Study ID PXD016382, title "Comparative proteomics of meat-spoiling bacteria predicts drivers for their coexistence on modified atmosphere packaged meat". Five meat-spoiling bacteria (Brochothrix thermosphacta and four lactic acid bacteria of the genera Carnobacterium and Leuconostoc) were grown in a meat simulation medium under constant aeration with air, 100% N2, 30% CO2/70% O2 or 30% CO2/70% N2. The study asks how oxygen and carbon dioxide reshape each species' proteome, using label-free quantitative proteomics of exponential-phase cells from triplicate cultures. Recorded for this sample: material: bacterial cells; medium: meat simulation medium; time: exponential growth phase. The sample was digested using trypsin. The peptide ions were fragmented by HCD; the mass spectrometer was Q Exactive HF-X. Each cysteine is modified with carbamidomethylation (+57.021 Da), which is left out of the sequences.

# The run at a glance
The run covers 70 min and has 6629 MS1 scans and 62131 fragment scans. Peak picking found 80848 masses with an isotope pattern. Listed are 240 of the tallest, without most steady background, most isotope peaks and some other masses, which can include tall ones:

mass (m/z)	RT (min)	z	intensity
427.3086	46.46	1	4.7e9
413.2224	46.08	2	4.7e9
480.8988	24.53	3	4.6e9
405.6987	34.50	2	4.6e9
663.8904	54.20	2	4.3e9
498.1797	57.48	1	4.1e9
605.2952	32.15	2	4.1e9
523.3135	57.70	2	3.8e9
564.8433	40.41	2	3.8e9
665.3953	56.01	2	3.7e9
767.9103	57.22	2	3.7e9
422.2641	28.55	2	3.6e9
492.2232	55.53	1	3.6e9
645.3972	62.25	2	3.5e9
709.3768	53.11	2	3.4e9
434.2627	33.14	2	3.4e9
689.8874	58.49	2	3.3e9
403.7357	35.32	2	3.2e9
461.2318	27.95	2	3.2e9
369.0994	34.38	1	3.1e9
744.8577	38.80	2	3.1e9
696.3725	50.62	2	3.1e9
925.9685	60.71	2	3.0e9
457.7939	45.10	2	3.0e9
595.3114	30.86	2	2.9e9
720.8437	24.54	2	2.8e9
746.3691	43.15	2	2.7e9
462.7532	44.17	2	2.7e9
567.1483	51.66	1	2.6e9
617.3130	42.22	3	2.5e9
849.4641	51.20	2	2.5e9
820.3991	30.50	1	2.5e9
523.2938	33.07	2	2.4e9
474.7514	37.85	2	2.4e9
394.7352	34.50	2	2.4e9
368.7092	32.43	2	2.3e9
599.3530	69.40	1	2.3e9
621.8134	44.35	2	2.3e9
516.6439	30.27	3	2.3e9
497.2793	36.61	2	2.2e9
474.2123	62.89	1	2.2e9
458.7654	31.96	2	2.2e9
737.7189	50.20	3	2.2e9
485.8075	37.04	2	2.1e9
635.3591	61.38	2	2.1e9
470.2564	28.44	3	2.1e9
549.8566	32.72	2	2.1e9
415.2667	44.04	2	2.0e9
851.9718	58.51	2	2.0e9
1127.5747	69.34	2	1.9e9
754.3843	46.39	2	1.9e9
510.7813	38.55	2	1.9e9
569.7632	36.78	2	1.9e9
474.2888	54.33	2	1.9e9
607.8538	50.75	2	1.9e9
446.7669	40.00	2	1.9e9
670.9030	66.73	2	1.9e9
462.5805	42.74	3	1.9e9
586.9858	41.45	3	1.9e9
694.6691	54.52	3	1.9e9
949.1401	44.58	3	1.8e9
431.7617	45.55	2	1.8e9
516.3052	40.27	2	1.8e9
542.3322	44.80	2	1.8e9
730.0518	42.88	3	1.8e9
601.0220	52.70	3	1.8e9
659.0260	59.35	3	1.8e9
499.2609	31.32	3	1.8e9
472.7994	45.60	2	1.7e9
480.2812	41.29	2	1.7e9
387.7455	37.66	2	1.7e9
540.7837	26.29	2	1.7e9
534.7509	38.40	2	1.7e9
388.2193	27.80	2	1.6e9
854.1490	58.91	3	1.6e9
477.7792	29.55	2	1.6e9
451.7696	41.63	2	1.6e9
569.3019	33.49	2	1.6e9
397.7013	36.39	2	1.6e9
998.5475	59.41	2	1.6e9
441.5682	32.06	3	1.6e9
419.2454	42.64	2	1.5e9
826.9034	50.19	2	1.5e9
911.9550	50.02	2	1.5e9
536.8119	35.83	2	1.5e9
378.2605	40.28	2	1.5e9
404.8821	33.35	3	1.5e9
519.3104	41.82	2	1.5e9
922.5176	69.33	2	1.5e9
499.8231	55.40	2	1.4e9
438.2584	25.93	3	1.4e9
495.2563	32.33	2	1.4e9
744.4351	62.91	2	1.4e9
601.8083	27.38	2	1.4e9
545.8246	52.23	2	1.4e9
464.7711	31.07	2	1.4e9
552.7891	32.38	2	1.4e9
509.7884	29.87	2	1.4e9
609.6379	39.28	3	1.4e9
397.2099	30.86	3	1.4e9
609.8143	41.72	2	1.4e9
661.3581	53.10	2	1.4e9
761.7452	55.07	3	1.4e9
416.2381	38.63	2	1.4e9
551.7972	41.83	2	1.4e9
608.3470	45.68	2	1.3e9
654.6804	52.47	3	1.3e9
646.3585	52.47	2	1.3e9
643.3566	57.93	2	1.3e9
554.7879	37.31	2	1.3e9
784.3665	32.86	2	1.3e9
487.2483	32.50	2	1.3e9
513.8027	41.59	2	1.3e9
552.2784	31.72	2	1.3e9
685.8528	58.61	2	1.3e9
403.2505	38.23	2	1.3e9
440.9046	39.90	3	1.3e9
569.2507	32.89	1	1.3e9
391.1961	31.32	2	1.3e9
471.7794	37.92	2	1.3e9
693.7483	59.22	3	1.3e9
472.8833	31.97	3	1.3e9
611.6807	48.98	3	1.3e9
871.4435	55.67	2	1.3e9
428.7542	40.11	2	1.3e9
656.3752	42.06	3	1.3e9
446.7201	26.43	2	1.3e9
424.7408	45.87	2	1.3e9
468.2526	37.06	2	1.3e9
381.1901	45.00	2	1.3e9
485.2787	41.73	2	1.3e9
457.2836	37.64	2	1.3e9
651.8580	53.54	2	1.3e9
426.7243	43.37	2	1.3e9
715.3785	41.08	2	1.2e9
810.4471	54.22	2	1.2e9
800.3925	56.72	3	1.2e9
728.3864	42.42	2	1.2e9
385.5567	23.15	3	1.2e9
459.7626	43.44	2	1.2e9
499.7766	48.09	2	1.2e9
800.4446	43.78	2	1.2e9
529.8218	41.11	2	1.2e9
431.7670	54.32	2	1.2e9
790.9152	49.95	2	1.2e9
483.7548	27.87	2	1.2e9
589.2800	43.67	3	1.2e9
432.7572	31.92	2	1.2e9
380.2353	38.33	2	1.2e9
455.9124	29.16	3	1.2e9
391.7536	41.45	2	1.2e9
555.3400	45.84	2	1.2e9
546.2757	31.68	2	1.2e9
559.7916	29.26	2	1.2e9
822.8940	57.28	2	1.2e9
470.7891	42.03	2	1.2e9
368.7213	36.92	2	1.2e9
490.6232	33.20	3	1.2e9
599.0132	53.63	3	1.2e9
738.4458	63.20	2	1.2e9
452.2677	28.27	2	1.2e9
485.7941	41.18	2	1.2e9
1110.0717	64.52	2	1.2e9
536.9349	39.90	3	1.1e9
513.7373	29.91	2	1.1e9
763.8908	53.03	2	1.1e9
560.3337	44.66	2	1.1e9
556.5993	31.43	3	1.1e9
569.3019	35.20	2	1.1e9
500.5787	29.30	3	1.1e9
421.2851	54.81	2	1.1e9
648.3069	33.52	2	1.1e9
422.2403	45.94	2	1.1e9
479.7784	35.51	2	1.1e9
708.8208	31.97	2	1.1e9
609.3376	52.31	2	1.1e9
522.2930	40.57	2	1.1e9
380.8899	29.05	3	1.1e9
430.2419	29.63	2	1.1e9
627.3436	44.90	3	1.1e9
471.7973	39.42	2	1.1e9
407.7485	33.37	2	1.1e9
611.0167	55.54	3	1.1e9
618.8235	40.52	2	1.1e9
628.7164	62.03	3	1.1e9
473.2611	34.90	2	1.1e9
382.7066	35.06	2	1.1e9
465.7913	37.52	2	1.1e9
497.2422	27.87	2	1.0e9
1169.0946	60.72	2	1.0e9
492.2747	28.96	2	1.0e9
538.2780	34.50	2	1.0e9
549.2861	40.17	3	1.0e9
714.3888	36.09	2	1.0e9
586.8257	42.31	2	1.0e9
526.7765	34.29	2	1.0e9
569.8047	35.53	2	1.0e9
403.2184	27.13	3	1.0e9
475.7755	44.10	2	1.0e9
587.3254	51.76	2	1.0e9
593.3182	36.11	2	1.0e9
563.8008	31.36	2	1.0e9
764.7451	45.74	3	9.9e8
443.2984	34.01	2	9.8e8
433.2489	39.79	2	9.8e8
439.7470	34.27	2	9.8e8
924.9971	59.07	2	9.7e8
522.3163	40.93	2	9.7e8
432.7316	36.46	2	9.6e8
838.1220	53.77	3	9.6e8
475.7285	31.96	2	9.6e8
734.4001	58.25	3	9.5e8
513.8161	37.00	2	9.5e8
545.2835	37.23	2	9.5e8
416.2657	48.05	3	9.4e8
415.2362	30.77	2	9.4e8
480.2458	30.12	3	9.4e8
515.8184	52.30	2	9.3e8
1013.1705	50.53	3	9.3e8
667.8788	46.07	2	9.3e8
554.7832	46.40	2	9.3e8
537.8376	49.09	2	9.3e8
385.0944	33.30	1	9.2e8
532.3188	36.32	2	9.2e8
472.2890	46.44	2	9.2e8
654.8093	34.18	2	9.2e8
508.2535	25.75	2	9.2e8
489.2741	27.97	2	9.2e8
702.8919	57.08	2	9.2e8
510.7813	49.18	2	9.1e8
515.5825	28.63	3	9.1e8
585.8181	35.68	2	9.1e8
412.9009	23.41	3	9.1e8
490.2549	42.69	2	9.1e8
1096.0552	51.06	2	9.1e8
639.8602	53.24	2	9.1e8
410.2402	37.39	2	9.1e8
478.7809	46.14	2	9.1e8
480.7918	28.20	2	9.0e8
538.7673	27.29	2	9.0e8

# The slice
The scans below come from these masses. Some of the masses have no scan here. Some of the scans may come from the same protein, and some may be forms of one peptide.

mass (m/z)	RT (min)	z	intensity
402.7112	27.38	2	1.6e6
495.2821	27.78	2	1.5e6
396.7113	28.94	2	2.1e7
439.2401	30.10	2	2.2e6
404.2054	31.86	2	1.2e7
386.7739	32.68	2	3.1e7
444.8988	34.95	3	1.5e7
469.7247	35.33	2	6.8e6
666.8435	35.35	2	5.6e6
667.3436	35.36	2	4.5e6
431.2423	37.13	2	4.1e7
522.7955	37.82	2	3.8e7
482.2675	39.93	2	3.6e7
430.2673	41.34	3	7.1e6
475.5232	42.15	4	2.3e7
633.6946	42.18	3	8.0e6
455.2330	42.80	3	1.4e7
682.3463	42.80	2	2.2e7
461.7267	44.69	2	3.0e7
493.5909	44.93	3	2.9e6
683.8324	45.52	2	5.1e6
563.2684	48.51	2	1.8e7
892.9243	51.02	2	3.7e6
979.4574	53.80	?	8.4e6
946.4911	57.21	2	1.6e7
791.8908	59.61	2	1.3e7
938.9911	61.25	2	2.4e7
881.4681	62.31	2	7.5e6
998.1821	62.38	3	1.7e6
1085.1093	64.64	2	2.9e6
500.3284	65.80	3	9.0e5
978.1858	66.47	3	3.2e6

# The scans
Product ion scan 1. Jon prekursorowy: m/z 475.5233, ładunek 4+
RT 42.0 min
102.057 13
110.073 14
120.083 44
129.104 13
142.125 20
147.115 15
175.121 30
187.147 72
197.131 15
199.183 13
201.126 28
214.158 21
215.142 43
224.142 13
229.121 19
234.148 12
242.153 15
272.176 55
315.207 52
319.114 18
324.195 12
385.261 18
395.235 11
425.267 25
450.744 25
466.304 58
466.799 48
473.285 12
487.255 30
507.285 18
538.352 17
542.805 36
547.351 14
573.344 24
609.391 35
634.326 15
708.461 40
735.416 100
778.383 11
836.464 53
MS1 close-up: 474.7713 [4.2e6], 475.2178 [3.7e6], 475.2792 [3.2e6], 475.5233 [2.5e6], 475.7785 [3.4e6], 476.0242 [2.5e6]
Candidates, best first:
- ILTHGGPSHLAIESTLPR | 90%
Fragment matches: 102.057 is E immonium; 110.073 is H immonium; 175.121 is y1; 199.183 is a2; 224.142 is b4-H2O^2+; 272.176 is y2; 385.261 is y3; 450.744 is b9^2+; 507.285 is b10^2+; 542.805 is b11^2+; 573.344 is y5

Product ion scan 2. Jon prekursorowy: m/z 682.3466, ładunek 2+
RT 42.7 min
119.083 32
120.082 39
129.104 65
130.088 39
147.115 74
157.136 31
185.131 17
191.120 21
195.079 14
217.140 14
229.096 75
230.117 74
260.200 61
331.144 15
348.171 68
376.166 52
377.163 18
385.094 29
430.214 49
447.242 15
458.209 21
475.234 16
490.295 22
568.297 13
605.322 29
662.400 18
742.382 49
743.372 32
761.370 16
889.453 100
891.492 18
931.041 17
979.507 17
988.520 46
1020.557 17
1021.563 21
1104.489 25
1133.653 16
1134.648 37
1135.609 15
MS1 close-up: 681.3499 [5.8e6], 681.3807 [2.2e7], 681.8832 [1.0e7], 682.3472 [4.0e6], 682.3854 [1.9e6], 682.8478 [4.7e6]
Candidates, best first:
- GGNFVFHDTELK | 99%
Fragment matches: 120.082 is F immonium; 129.104 is y1-H2O; 130.088 is y1-NH3; 147.115 is y1; 229.096 is b3; 260.200 is y2; 348.171 is a4; 376.166 is b4; 447.242 is a5; 458.209 is b5-NH3; 475.234 is b5; 490.295 is y4; 568.297 is y9^2+; 605.322 is y5; 742.382 is y6; 889.453 is y7; 988.520 is y8; 1104.489 is b10

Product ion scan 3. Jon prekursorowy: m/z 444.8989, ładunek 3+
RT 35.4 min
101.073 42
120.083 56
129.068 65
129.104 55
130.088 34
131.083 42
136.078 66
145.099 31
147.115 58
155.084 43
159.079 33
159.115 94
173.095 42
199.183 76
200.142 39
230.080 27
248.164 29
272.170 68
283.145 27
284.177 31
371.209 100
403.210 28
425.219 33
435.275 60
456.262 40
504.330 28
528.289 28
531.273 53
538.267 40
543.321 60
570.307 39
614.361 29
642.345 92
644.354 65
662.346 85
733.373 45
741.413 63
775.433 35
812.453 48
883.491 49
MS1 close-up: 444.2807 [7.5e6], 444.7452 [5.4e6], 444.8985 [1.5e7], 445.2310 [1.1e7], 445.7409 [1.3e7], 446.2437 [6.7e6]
Candidates, best first:
- ASVNDLYHNATK | 90%
Fragment matches: 129.104 is y1-H2O; 130.088 is y1-NH3; 131.083 is a2; 136.078 is Y immonium; 147.115 is y1; 159.079 is b2; 248.164 is y2; 538.267 is y9^2+; 570.307 is y5; 733.373 is y6

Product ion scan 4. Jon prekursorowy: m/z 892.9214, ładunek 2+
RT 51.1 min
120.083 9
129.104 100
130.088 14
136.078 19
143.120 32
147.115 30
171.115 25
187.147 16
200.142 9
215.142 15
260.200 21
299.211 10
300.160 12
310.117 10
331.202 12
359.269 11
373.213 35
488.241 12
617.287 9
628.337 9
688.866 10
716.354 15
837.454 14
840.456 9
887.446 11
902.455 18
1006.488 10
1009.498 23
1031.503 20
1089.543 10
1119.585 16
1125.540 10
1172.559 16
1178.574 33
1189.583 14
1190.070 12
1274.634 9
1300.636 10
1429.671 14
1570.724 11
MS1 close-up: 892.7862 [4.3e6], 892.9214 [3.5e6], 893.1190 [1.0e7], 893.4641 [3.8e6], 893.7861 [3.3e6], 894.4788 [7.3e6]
Candidates, best first:
- LTGDGYFESVVEDPEK | 90%
Fragment matches: 120.083 is F immonium; 129.104 is y1-H2O; 130.088 is y1-NH3; 136.078 is Y immonium; 147.115 is y1; 187.147 is a2; 215.142 is b2; 373.213 is y3; 488.241 is y4; 617.287 is y5; 716.354 is y6; 902.455 is y8; 1031.503 is y9; 1178.574 is y10; 1570.724 is y14
Likely also present: KAVEAEYNTLKEQYGDSFEDVLK [z=3] - 200.142 is b2; 260.200 is y2; 299.211 is b3; 359.269 is y3; 628.337 is b6; 1009.498 is y9; 1119.585 is b10; 1172.559 is y10; 1429.671 is y12

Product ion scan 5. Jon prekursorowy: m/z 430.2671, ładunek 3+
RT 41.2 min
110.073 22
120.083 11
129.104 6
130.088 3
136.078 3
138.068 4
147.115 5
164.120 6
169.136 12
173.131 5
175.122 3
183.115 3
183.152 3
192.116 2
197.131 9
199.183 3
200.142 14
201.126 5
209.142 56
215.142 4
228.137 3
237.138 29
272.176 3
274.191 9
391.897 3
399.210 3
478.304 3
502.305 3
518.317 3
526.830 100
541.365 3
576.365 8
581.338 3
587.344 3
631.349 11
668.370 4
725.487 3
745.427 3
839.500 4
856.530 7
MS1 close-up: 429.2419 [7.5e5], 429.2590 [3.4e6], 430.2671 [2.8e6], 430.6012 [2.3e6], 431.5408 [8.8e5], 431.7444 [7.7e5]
Candidates, best first:
- HVPVMAIIRPR | 99%
Fragment matches: 110.073 is H immonium; 169.136 is int. VP-CO; 175.122 is y1; 197.131 is int. VP; 209.142 is a2; 237.138 is b2; 272.176 is y2; 399.210 is int. PVMA; 478.304 is y8^2+; 518.317 is y9-NH3^2+; 526.830 is y9^2+; 541.365 is y4; 576.365 is y10^2+; 725.487 is y6; 839.500 is y7-NH3; 856.530 is y7

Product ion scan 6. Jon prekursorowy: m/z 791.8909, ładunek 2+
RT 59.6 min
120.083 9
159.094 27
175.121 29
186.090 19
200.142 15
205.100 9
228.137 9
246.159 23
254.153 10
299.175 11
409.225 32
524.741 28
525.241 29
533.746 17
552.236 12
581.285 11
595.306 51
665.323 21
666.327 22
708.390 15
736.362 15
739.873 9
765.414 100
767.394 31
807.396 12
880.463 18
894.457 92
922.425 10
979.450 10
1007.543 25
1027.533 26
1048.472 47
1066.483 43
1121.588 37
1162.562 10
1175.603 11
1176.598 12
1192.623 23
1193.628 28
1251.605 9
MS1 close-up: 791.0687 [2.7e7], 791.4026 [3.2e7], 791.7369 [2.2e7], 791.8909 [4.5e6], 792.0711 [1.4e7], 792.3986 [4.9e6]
Candidates, best first:
- GFTSYFLTFESGAR | 90%
Fragment matches: 120.083 is F immonium; 175.121 is y1; 205.100 is b2; 246.159 is y2; 666.327 is y6; 880.463 is y8; 1027.533 is y9
Likely also present: NGWGHIAADGSIANLEGLWYAR [z=3] - 409.225 is y3; 552.236 is b5; 595.306 is y4; 665.323 is b6; 708.390 is y5; 736.362 is b7; 765.414 is y6; 807.396 is b8; 894.457 is y7; 922.425 is b9; 979.450 is b10; 1007.543 is y8; 1066.483 is b11; 1121.588 is y9; 1192.623 is y10

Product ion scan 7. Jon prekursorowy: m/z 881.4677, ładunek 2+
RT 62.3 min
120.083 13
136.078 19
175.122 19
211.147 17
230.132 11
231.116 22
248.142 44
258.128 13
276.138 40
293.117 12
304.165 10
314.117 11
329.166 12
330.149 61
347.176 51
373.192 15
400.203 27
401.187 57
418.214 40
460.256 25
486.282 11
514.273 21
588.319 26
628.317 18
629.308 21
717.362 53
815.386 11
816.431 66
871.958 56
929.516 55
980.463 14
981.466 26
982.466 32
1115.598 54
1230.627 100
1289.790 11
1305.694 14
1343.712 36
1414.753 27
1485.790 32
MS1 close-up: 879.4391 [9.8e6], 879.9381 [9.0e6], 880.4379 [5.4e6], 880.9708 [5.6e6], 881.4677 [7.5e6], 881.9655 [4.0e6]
Candidates, best first:
- QFAAIDWLVEQGVER as its M+1 isotope | 99%
Fragment matches: 120.083 is F immonium; 175.122 is y1; 248.142 is a2; 258.128 is b2-H2O; 276.138 is b2; 304.165 is y2; 329.166 is b3-H2O; 330.149 is b3-NH3; 347.176 is b3; 400.203 is b4-H2O; 401.187 is b4-NH3; 418.214 is b4; 460.256 is y4; 514.273 is b5-NH3; 588.319 is y5; 628.317 is b6-H2O; 717.362 is y6; 815.386 is b7-NH3; 816.431 is y7; 871.958 is parent-H2O^2+; 929.516 is y8; 1115.598 is y9; 1230.627 is y10; 1343.712 is y11; 1414.753 is y12; 1485.790 is y13

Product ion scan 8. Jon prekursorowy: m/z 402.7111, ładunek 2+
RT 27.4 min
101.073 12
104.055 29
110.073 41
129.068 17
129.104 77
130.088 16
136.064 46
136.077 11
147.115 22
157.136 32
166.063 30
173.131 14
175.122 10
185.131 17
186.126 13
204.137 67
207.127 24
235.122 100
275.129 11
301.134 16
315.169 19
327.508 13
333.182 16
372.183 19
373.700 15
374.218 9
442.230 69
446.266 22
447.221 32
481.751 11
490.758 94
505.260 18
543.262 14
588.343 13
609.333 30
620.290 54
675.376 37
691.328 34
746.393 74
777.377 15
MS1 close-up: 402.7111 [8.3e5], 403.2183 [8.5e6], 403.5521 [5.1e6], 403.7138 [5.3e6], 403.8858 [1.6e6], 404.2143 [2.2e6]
Candidates, best first:
- LADMAQR | 99%
Fragment matches: 101.073 is Q immonium; 104.055 is M immonium; 157.136 is a2; 175.122 is y1; 185.131 is b2; 374.218 is y3; 505.260 is y4; 620.290 is y5; 691.328 is y6
Likely also present: AGVPHHYLEGK [z=3] - 129.068 is b2; 147.115 is y1; 204.137 is y2; 333.182 is y3; 446.266 is y4; 609.333 is y5; 746.393 is y6

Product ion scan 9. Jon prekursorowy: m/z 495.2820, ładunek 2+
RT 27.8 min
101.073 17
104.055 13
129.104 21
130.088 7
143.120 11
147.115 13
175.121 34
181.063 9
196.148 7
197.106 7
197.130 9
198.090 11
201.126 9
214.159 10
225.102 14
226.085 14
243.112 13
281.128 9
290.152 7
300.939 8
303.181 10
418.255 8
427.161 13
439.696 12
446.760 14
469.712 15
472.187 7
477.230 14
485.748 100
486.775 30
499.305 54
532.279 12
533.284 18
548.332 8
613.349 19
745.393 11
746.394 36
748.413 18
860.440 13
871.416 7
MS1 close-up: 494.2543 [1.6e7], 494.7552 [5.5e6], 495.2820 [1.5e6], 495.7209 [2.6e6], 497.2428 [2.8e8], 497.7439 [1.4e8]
Candidates, best first:
- QLAELCKK | 90%
Fragment matches: 101.073 is a1; 130.088 is y1-NH3; 147.115 is y1; 214.159 is a2; 548.332 is y4; 748.413 is y6

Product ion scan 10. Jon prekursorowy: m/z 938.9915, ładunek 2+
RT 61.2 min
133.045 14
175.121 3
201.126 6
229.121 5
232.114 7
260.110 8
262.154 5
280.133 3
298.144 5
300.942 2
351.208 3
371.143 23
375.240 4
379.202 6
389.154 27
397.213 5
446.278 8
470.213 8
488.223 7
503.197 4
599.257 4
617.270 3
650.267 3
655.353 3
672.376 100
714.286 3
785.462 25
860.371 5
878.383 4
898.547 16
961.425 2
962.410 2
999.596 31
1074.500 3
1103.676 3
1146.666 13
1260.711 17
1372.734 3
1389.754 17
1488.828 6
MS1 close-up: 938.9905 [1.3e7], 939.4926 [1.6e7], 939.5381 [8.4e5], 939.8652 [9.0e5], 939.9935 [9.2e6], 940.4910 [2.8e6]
Candidates, best first:
- EVCVENFTLIPEALSR | 99%
Fragment matches: 133.045 is C(cam) immonium; 175.121 is y1; 201.126 is a2; 229.121 is b2; 232.114 is int. VC-CO; 260.110 is int. VC; 262.154 is y2; 280.133 is int. PEA-H2O; 298.144 is int. PEA; 371.143 is b3-H2O; 375.240 is y3; 389.154 is b3; 446.278 is y4; 470.213 is b4-H2O; 488.223 is b4; 503.197 is int. CVEN; 599.257 is b5-H2O; 617.270 is b5; 655.353 is y6-NH3; 672.376 is y6; 714.286 is b6-NH3; 785.462 is y7; 860.371 is b7-H2O; 878.383 is b7; 898.547 is y8; 961.425 is b8-H2O; 962.410 is b8-NH3; 999.596 is y9; 1074.500 is b9-H2O; 1146.666 is y10; 1260.711 is y11; 1372.734 is y12-NH3; 1389.754 is y12; 1488.828 is y13

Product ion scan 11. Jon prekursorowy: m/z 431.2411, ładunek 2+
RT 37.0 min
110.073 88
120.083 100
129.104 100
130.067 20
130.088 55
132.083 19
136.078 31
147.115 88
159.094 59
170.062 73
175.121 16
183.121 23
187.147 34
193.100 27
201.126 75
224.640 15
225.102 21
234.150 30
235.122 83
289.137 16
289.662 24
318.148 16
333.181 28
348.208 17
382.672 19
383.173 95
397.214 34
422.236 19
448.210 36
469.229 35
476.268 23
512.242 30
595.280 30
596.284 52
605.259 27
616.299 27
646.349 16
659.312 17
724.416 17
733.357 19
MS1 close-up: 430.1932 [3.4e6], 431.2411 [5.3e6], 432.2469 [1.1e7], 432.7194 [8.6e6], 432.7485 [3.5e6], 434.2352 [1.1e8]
Candidates, best first:
- HSMIFVK | 99%
Fragment matches: 110.073 is H immonium; 120.083 is F immonium; 129.104 is y1-H2O; 130.088 is y1-NH3; 147.115 is y1; 225.102 is b2; 422.236 is parent-H2O^2+; 469.229 is b4; 616.299 is b5; 724.416 is y6

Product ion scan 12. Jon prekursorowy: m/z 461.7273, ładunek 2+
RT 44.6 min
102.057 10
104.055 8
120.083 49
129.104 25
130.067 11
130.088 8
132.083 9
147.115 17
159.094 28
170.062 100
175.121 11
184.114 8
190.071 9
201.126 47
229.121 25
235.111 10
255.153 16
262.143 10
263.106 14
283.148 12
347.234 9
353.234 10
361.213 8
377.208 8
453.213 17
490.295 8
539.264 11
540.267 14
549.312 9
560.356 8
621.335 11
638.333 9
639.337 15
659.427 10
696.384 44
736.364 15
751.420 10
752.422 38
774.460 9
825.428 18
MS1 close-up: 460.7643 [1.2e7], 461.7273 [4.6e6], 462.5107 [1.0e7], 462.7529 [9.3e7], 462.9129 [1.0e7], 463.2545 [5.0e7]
Candidates, best first:
- WDMLTEK | 99%
Fragment matches: 102.057 is E immonium; 104.055 is M immonium; 129.104 is y1-H2O; 130.088 is y1-NH3; 147.115 is y1; 159.094 is W immonium; 377.208 is y3; 453.213 is parent-NH3^2+; 490.295 is y4; 621.335 is y5; 736.364 is y6

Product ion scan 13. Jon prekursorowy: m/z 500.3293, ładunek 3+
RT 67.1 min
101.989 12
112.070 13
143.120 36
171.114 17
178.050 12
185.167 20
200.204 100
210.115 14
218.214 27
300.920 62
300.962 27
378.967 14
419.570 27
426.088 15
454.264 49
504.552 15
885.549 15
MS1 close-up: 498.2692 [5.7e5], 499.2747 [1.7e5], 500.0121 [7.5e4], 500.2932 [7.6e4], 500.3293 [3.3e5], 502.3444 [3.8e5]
Candidates, best first: no confident match

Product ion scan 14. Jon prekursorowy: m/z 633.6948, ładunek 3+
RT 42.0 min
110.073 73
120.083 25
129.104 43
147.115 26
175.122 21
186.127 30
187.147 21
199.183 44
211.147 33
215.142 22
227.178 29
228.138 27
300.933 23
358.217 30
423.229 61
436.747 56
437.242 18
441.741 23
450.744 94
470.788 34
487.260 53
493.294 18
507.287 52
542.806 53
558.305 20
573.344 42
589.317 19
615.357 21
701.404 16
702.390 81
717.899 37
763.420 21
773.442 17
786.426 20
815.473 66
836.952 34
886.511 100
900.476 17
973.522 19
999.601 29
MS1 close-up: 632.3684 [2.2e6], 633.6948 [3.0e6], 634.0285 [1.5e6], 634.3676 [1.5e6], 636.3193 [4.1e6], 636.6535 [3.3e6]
The same neutral mass as scan 1, at another charge and at about the same time. Shared peaks include scan 1's b9^2+, b10^2+, b11^2+, y1 and y5.
Candidates, best first:
- ILTHGGPSHLAIESTLPR | 99%
Fragment matches: 110.073 is H immonium; 175.122 is y1; 187.147 is int. LT-CO; 199.183 is a2; 211.147 is int. LP; 215.142 is int. LT; 227.178 is b2; 441.741 is b9-H2O^2+; 450.744 is b9^2+; 507.287 is b10^2+; 542.806 is b11^2+; 558.305 is y16^3+; 573.344 is y5; 702.390 is y6; 717.899 is y14^2+; 763.420 is b8; 786.426 is y15^2+; 815.473 is y7; 836.952 is y16^2+; 886.511 is y8; 900.476 is b9; 999.601 is y9

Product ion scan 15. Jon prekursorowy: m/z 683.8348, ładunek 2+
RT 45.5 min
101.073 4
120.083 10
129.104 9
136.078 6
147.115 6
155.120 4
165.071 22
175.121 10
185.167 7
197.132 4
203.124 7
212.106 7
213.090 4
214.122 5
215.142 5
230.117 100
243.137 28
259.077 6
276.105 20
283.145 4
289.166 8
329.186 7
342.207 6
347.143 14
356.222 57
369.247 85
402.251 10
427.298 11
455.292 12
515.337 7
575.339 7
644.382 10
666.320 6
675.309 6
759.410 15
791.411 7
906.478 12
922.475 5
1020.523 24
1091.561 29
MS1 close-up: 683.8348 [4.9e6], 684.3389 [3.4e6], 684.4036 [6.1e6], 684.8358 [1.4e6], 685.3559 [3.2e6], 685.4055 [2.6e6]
Candidates, best first:
- M(+15.99)QANFDEIINR | 99%
Fragment matches: 101.073 is Q immonium; 120.083 is F immonium; 175.121 is y1; 212.106 is b2-CH4SO; 259.077 is b2-NH3; 276.105 is b2; 283.145 is b3-CH4SO; 289.166 is y2; 347.143 is b3; 356.222 is int. EII; 402.251 is y3; 515.337 is y4; 644.382 is y5; 759.410 is y6; 906.478 is y7; 1020.523 is y8; 1091.561 is y9

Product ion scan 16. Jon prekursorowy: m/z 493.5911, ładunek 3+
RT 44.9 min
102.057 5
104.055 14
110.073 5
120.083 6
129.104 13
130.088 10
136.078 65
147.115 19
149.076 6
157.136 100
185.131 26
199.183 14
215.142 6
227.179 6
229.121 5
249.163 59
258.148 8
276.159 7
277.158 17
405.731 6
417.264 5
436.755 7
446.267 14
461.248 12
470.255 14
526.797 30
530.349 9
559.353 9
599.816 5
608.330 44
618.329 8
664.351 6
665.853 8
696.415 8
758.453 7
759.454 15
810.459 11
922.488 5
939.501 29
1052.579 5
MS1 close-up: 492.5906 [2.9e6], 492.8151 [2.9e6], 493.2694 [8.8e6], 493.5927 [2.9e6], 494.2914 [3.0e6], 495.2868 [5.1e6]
Candidates, best first:
- MQANFDEIINRK | 90%
Fragment matches: 104.055 is M immonium; 120.083 is F immonium; 130.088 is y1-NH3; 147.115 is y1; 417.264 is y3; 530.349 is y4; 665.853 is y11-NH3^2+

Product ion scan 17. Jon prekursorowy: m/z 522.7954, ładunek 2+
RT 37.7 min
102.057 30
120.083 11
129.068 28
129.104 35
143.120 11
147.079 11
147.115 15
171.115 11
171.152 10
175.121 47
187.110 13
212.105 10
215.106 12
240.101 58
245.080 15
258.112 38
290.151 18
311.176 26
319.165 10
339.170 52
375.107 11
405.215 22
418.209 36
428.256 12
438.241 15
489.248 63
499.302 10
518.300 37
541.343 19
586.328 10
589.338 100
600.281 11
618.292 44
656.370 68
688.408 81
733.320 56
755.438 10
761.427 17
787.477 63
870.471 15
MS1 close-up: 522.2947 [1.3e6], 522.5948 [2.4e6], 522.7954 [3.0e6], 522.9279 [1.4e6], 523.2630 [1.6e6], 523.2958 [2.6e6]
Candidates, best first:
- EQVVALTER | 99%
Fragment matches: 102.057 is a1; 143.120 is int. VA-CO; 171.115 is int. VA; 175.121 is y1; 240.101 is b2-H2O; 258.112 is b2; 339.170 is b3-H2O; 405.215 is y3; 438.241 is b4-H2O; 518.300 is y4; 589.338 is y5; 688.408 is y6; 787.477 is y7; 870.471 is b8

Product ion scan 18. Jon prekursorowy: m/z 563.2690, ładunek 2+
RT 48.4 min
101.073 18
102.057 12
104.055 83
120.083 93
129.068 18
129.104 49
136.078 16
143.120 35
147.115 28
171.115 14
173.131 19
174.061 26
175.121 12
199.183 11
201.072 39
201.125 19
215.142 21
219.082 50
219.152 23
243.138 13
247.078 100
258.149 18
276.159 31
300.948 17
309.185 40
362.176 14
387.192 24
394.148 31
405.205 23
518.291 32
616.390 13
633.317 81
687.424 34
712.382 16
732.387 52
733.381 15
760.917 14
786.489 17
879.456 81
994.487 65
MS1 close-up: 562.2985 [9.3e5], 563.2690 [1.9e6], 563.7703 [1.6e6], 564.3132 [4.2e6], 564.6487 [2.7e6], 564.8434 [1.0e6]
Candidates, best first:
- MDFVDIEEK | 99%
Fragment matches: 102.057 is E immonium; 104.055 is M immonium; 120.083 is F immonium; 129.104 is y1-H2O; 147.115 is y1; 215.142 is int. IE-CO; 219.082 is a2; 243.138 is int. IE; 247.078 is b2; 258.149 is y2-H2O; 276.159 is y2; 362.176 is int. DFV; 387.192 is y3-H2O; 394.148 is b3; 405.205 is y3; 518.291 is y4; 633.317 is y5; 732.387 is y6; 879.456 is y7; 994.487 is y8

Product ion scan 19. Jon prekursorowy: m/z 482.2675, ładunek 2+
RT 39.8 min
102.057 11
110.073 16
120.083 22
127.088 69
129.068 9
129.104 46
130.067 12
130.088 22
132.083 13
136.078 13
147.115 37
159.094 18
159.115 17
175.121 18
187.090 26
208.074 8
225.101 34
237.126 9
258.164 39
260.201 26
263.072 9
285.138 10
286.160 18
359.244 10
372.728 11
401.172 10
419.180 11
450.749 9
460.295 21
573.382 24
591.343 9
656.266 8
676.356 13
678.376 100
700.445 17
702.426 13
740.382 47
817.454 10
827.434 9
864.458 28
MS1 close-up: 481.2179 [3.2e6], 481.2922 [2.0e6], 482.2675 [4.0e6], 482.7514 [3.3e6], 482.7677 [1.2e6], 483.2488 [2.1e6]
Candidates, best first:
- VWSTTELK | 99%
Fragment matches: 102.057 is E immonium; 129.104 is y1-H2O; 130.088 is y1-NH3; 147.115 is y1; 159.094 is W immonium; 258.164 is a2; 260.201 is y2; 286.160 is b2; 591.343 is y5; 678.376 is y6; 864.458 is y7
Likely also present: M(+15.99)DELTALR [z=2] - 175.121 is y1; 263.072 is b2; 359.244 is y3; 460.295 is y4; 573.382 is y5; 702.426 is y6; 817.454 is y7

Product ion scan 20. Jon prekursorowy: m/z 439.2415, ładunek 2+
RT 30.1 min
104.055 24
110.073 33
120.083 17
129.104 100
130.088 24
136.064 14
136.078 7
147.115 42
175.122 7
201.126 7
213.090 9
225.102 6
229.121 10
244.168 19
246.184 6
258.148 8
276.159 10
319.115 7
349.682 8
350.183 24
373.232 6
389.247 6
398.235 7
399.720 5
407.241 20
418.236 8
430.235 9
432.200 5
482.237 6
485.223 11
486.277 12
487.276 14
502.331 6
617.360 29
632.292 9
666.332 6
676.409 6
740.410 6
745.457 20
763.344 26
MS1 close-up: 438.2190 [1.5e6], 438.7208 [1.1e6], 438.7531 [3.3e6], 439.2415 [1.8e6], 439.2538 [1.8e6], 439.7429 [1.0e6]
Against scan 11, this peptide measures about 16.00 Da heavier. The peaks in common include scan 11's b2 and y1. Shifted by that mass: scan 11's b4 to 485.223, b5 to 632.292, y6 to 740.410.
Candidates, best first:
- HSM(+15.99)IFVK | 99%
Fragment matches: 104.055 is M immonium; 110.073 is H immonium; 120.083 is F immonium; 129.104 is y1-H2O; 130.088 is y1-NH3; 147.115 is y1; 225.102 is b2; 246.184 is y2; 407.241 is parent-CH4SO^2+; 430.235 is parent-H2O^2+; 485.223 is b4; 632.292 is b5; 676.409 is y6-CH4SO; 740.410 is y6

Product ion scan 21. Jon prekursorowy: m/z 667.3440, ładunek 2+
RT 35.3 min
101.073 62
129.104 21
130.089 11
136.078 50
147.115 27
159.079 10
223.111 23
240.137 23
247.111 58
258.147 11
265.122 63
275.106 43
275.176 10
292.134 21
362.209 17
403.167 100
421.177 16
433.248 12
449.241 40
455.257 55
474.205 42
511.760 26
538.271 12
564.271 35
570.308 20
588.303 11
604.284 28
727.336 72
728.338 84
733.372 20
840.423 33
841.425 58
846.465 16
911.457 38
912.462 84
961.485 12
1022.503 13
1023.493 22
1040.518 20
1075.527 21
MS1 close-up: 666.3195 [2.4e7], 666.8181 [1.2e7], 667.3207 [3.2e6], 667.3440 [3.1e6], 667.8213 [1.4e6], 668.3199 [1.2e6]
Candidates, best first:
- ASVNDLYHNATK as its M+1 isotope | 99%
Fragment matches: 129.104 is y1-H2O; 130.089 is y1-NH3; 136.078 is Y immonium; 147.115 is y1; 159.079 is b2; 240.137 is b3-H2O; 258.147 is b3; 433.248 is y4; 538.271 is y9^2+; 570.308 is y5; 733.372 is y6; 846.465 is y7; 961.485 is y8; 1075.527 is y9

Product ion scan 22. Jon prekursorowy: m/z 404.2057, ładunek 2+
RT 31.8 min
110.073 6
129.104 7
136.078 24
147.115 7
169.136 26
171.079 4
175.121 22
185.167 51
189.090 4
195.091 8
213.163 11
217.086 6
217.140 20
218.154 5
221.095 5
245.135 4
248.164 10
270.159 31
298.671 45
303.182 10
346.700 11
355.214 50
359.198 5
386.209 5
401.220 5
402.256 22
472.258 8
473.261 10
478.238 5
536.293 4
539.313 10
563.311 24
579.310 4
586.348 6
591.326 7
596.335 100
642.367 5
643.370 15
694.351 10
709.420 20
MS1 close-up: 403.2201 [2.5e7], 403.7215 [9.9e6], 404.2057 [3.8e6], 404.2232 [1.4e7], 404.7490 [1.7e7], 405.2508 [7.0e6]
Candidates, best first:
- TDLMEAK | 90%
Fragment matches: 129.104 is y1-H2O; 147.115 is y1; 189.090 is a2; 217.086 is b2; 218.154 is y2; 478.238 is y4; 591.326 is y5

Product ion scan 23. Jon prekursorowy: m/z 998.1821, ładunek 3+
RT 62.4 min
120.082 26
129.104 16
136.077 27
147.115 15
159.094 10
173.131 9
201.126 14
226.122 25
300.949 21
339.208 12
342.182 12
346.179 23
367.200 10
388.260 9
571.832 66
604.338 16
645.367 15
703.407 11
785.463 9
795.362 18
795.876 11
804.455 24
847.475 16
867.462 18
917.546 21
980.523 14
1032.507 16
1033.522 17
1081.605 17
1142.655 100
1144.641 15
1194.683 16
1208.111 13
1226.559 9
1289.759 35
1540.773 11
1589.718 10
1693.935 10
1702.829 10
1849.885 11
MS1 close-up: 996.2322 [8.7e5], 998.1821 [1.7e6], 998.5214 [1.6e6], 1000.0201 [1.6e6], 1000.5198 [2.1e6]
Candidates, best first:
- VTYLTPNEHEFEELFPQLTVSEGLAK as its M+1 isotope | 85%
- anything else | 15%
Fragment matches: 120.082 is F immonium; 129.104 is y1-H2O; 136.077 is Y immonium; 147.115 is y1; 173.131 is a2; 201.126 is b2; 226.122 is int. PQ; 339.208 is int. PQL; 346.179 is b3-H2O; 388.260 is y4; 571.832 is y11^2+; 604.338 is y6; 645.367 is y12^2+; 703.407 is y7; 795.362 is b13^2+; 804.455 is y8; 917.546 is y9; 1142.655 is y11; 1589.718 is b13; 1702.829 is b14; 1849.885 is b15

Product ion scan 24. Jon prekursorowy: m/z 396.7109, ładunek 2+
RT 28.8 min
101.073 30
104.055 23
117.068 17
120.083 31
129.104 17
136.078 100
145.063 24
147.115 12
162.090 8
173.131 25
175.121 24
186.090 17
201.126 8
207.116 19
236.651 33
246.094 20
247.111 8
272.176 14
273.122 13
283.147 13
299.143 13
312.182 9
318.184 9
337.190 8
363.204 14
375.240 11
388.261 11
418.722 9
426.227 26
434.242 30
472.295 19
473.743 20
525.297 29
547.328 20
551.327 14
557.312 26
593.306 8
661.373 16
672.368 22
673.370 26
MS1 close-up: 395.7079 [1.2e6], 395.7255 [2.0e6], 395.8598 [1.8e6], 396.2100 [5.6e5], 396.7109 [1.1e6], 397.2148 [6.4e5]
Candidates, best first:
- MNIATSR | 99%
Fragment matches: 104.055 is M immonium; 175.121 is y1; 246.094 is b2; 363.204 is y3; 434.242 is y4; 547.328 is y5; 661.373 is y6

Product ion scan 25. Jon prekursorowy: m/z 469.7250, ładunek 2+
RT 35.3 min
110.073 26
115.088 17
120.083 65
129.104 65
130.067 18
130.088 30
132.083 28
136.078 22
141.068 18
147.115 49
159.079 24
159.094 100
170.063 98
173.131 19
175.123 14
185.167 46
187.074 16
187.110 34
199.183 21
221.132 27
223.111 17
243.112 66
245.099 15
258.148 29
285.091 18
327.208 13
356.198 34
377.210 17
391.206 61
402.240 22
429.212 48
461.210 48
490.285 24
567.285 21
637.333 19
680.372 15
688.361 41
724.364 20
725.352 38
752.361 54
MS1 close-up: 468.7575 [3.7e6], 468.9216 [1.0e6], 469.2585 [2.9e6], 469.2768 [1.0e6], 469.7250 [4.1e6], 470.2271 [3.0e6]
Relative to scan 12, this peptide measures about 16.00 Da heavier. Recurring here: scan 12's y1 and y3. Shifted by that mass: that scan's y5 to 637.333, y6 to 752.361.
Candidates, best first:
- WDM(+15.99)LTEK | 99%
Fragment matches: 129.104 is y1-H2O; 130.088 is y1-NH3; 147.115 is y1; 159.094 is W immonium; 258.148 is y2-H2O; 377.210 is y3; 461.210 is parent-NH3^2+; 637.333 is y5; 688.361 is y6-CH4SO; 752.361 is y6

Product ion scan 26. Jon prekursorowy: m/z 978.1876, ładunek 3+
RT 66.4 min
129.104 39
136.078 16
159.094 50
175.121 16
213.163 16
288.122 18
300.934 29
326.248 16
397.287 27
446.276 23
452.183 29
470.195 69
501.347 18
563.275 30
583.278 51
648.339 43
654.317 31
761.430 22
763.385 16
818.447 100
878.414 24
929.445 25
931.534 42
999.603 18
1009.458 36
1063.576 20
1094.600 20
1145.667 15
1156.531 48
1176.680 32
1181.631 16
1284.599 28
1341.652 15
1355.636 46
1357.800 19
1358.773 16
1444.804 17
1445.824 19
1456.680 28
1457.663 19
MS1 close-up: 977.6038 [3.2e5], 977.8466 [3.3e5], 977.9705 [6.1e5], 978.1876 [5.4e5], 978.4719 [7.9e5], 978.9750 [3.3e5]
Candidates, best first:
- FLKPEATYLIWLDCSYLGLSDSALR as its M+1 isotope | 99%
Fragment matches: 136.078 is Y immonium; 159.094 is W immonium; 175.121 is y1; 446.276 is y4; 648.339 is y6; 761.430 is y7; 818.447 is y8; 931.534 is y9; 1063.576 is b9; 1094.600 is y10; 1176.680 is b10; 1181.631 is y11; 1341.652 is y12; 1456.680 is y13

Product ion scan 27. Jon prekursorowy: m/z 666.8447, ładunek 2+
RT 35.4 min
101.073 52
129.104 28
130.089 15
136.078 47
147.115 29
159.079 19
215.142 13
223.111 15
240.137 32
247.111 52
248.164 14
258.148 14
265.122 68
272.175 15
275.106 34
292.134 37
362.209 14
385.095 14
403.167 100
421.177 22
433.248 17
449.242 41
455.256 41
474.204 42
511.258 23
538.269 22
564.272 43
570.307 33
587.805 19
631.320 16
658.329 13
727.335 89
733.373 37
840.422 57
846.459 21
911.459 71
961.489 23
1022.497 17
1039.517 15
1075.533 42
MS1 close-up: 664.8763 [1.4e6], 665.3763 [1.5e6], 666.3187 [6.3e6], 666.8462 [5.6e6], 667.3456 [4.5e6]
The same neutral mass as scan 3, in a different charge state and at about the same time. The peaks in common include that scan's b2, y1, y2, y5, y6 and y9^2+.
Candidates, best first:
- ASVNDLYHNATK | 90%
Fragment matches: 129.104 is y1-H2O; 130.089 is y1-NH3; 136.078 is Y immonium; 147.115 is y1; 159.079 is b2; 240.137 is b3-H2O; 248.164 is y2; 258.148 is b3; 433.248 is y4; 538.269 is y9^2+; 570.307 is y5; 587.805 is y10^2+; 631.320 is y11^2+; 658.329 is parent-NH3^2+; 733.373 is y6; 846.459 is y7; 961.489 is y8; 1075.533 is y9
Likely also present: EYQALYDSSQK [z=2] - 362.209 is y3; 421.177 is b3; 449.242 is y4; 564.272 is y5; 727.335 is y6; 840.422 is y7; 911.459 is y8; 1039.517 is y9

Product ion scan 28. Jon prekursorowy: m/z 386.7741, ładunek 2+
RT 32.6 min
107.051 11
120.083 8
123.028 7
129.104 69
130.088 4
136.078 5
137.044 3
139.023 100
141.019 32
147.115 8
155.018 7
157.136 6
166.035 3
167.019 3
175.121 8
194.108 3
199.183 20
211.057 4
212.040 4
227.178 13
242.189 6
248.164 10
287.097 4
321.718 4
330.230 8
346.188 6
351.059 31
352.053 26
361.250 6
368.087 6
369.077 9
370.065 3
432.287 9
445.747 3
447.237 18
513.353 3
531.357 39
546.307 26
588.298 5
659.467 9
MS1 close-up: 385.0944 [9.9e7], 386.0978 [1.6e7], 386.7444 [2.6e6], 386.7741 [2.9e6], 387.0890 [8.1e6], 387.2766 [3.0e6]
Candidates, best first:
- LKVALTK | 99%
Fragment matches: 129.104 is y1-H2O; 130.088 is y1-NH3; 147.115 is y1; 242.189 is b2; 248.164 is y2; 321.718 is y6-NH3^2+; 330.230 is y6^2+; 361.250 is y3; 432.287 is y4; 531.357 is y5

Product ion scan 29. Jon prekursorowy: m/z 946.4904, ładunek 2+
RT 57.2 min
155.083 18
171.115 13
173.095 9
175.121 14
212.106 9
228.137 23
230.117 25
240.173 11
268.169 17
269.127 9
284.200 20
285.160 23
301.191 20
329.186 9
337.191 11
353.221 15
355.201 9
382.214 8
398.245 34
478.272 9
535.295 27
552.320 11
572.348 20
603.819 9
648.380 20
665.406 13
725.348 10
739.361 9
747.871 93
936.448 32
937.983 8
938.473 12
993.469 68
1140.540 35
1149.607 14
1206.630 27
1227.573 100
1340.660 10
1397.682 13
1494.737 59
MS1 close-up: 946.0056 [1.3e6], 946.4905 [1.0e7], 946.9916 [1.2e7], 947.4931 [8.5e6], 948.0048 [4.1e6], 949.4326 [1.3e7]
Candidates, best first:
- LGLNPGISFGPNGSQFMR | 99%
Fragment matches: 155.083 is int. PG; 171.115 is b2; 175.121 is y1; 212.106 is int. NP; 228.137 is int. LN; 268.169 is int. PGI; 269.127 is int. NPG; 284.200 is b3; 285.160 is int. GLN; 355.201 is int. PGIS; 382.214 is int. GLNP; 398.245 is b4; 478.272 is b5-NH3; 535.295 is b6-NH3; 552.320 is b6; 648.380 is b7-NH3; 665.406 is b7; 725.348 is y6; 739.361 is y14-NH3^2+; 747.871 is y14^2+; 936.448 is y8; 937.983 is parent-NH3^2+; 993.469 is y9; 1140.540 is y10; 1227.573 is y11; 1340.660 is y12; 1397.682 is y13; 1494.737 is y14

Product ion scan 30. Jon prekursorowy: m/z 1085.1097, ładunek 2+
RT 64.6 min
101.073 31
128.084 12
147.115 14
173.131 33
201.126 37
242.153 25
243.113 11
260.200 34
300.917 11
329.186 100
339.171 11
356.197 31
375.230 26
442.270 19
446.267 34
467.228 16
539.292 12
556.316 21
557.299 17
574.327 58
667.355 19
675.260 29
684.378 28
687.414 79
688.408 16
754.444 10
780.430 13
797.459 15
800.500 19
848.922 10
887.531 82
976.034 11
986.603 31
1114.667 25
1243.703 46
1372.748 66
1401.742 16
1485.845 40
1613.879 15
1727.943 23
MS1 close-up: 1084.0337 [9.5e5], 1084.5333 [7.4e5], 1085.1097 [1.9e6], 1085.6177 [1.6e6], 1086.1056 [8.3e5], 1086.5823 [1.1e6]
Candidates, best first:
- SIQLNQLEEQVSIIQADLK | 99%
Fragment matches: 101.073 is Q immonium; 147.115 is y1; 173.131 is a2; 201.126 is b2; 242.153 is int. IQ; 243.113 is int. NQ; 260.200 is y2; 329.186 is b3; 356.197 is int. QLN; 375.230 is y3; 442.270 is b4; 446.267 is y4; 539.292 is b5-NH3; 556.316 is b5; 557.299 is y5-NH3; 574.327 is y5; 667.355 is b6-NH3; 684.378 is b6; 687.414 is y6; 780.430 is b7-NH3; 797.459 is b7; 800.500 is y7; 887.531 is y8; 976.034 is y17-H2O^2+; 986.603 is y9; 1114.667 is y10; 1243.703 is y11; 1372.748 is y12; 1485.845 is y13; 1727.943 is y15

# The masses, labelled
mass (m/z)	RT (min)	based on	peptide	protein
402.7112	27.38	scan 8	LADMAQR	tRNA1(Val) (Adenine(37)-N6)-methyltransferase (A0AAW9JV62)
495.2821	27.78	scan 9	QLAELCKK	cysteine-S-conjugate beta-lyase (A0AAW9JKG3)
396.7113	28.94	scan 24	MNIATSR	cysteine-S-conjugate beta-lyase (A0AAW9JKG3)
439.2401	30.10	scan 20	HSM(+15.99)IFVK	cysteine-S-conjugate beta-lyase (A0AAW9JKG3)
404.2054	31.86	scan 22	TDLMEAK	cutC
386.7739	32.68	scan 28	LKVALTK	cysteine-S-conjugate beta-lyase (A0AAW9JKG3)
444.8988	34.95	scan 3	ASVNDLYHNATK	VOC family protein (A0AAW9JY88)
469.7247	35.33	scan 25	WDM(+15.99)LTEK	cysteine-S-conjugate beta-lyase (A0AAW9JKG3)
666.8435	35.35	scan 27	ASVNDLYHNATK	VOC family protein (A0AAW9JY88)
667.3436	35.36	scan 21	ASVNDLYHNATK as its M+1 isotope	VOC family protein (A0AAW9JY88)
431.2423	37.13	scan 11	HSMIFVK	cysteine-S-conjugate beta-lyase (A0AAW9JKG3)
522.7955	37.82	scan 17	EQVVALTER	VOC family protein (A0AAW9JY88)
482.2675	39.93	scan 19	VWSTTELK	cysteine-S-conjugate beta-lyase (A0AAW9JKG3)
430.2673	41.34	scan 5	HVPVMAIIRPR	cutC
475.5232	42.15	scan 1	ILTHGGPSHLAIESTLPR	cutC
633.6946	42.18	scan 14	ILTHGGPSHLAIESTLPR	cutC
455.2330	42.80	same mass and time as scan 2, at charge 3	GGNFVFHDTELK	cutC
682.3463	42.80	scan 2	GGNFVFHDTELK	cutC
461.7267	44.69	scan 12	WDMLTEK	cysteine-S-conjugate beta-lyase (A0AAW9JKG3)
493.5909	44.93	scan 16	MQANFDEIINRK	cysteine-S-conjugate beta-lyase (A0AAW9JKG3)
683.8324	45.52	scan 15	M(+15.99)QANFDEIINR	cysteine-S-conjugate beta-lyase (A0AAW9JKG3)
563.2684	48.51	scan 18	MDFVDIEEK	cysteine-S-conjugate beta-lyase (A0AAW9JKG3)
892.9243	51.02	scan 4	LTGDGYFESVVEDPEK	VOC family protein (A0AAW9JY88)
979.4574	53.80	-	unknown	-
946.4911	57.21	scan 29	LGLNPGISFGPNGSQFMR	cysteine-S-conjugate beta-lyase (A0AAW9JKG3)
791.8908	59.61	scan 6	GFTSYFLTFESGAR	VOC family protein (A0AAW9JY88)
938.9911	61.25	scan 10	EVCVENFTLIPEALSR	cutC
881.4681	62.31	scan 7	QFAAIDWLVEQGVER as its M+1 isotope	cutC
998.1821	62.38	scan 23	VTYLTPNEHEFEELFPQLTVSEGLAK as its M+1 isotope	rbsK
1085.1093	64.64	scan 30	SIQLNQLEEQVSIIQADLK	tRNA1(Val) (Adenine(37)-N6)-methyltransferase (A0AAW9JV62)
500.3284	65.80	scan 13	unknown	-
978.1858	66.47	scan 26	FLKPEATYLIWLDCSYLGLSDSALR as its M+1 isotope	cysteine-S-conjugate beta-lyase (A0AAW9JKG3)

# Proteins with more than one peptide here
- Scans 1, 2, 5, 7, 10, 14 and 22: 6 peptides of PF03932 family protein CutC (cutC, A0AAW9JT84). These scans cover residues 5-20, 54-76, 80-86 and 135-167 of its 213 residues.
- Scans 3, 4, 6, 17, 21 and 27: 4 peptides of VOC family protein (RAK27_03260, A0AAW9JY88). These scans cover residues 26-51, 82-90 and 104-119 of its 126 residues.
- Scans 8 and 30: 2 peptides of tRNA1(Val) (Adenine(37)-N6)-methyltransferase (RAK27_10860, A0AAW9JV62). These scans cover residues 82-107 of its 251 residues.
- Scans 9, 11, 12, 15, 16, 18, 19, 20, 24, 25, 26, 28 and 29: 11 peptides of cysteine-S-conjugate beta-lyase (RAK27_00025, A0AAW9JKG3). These scans cover residues 1-12, 19-25, 149-157, 178-193, 245-251, 317-341, 350-374 and 384-390 of its 390 residues.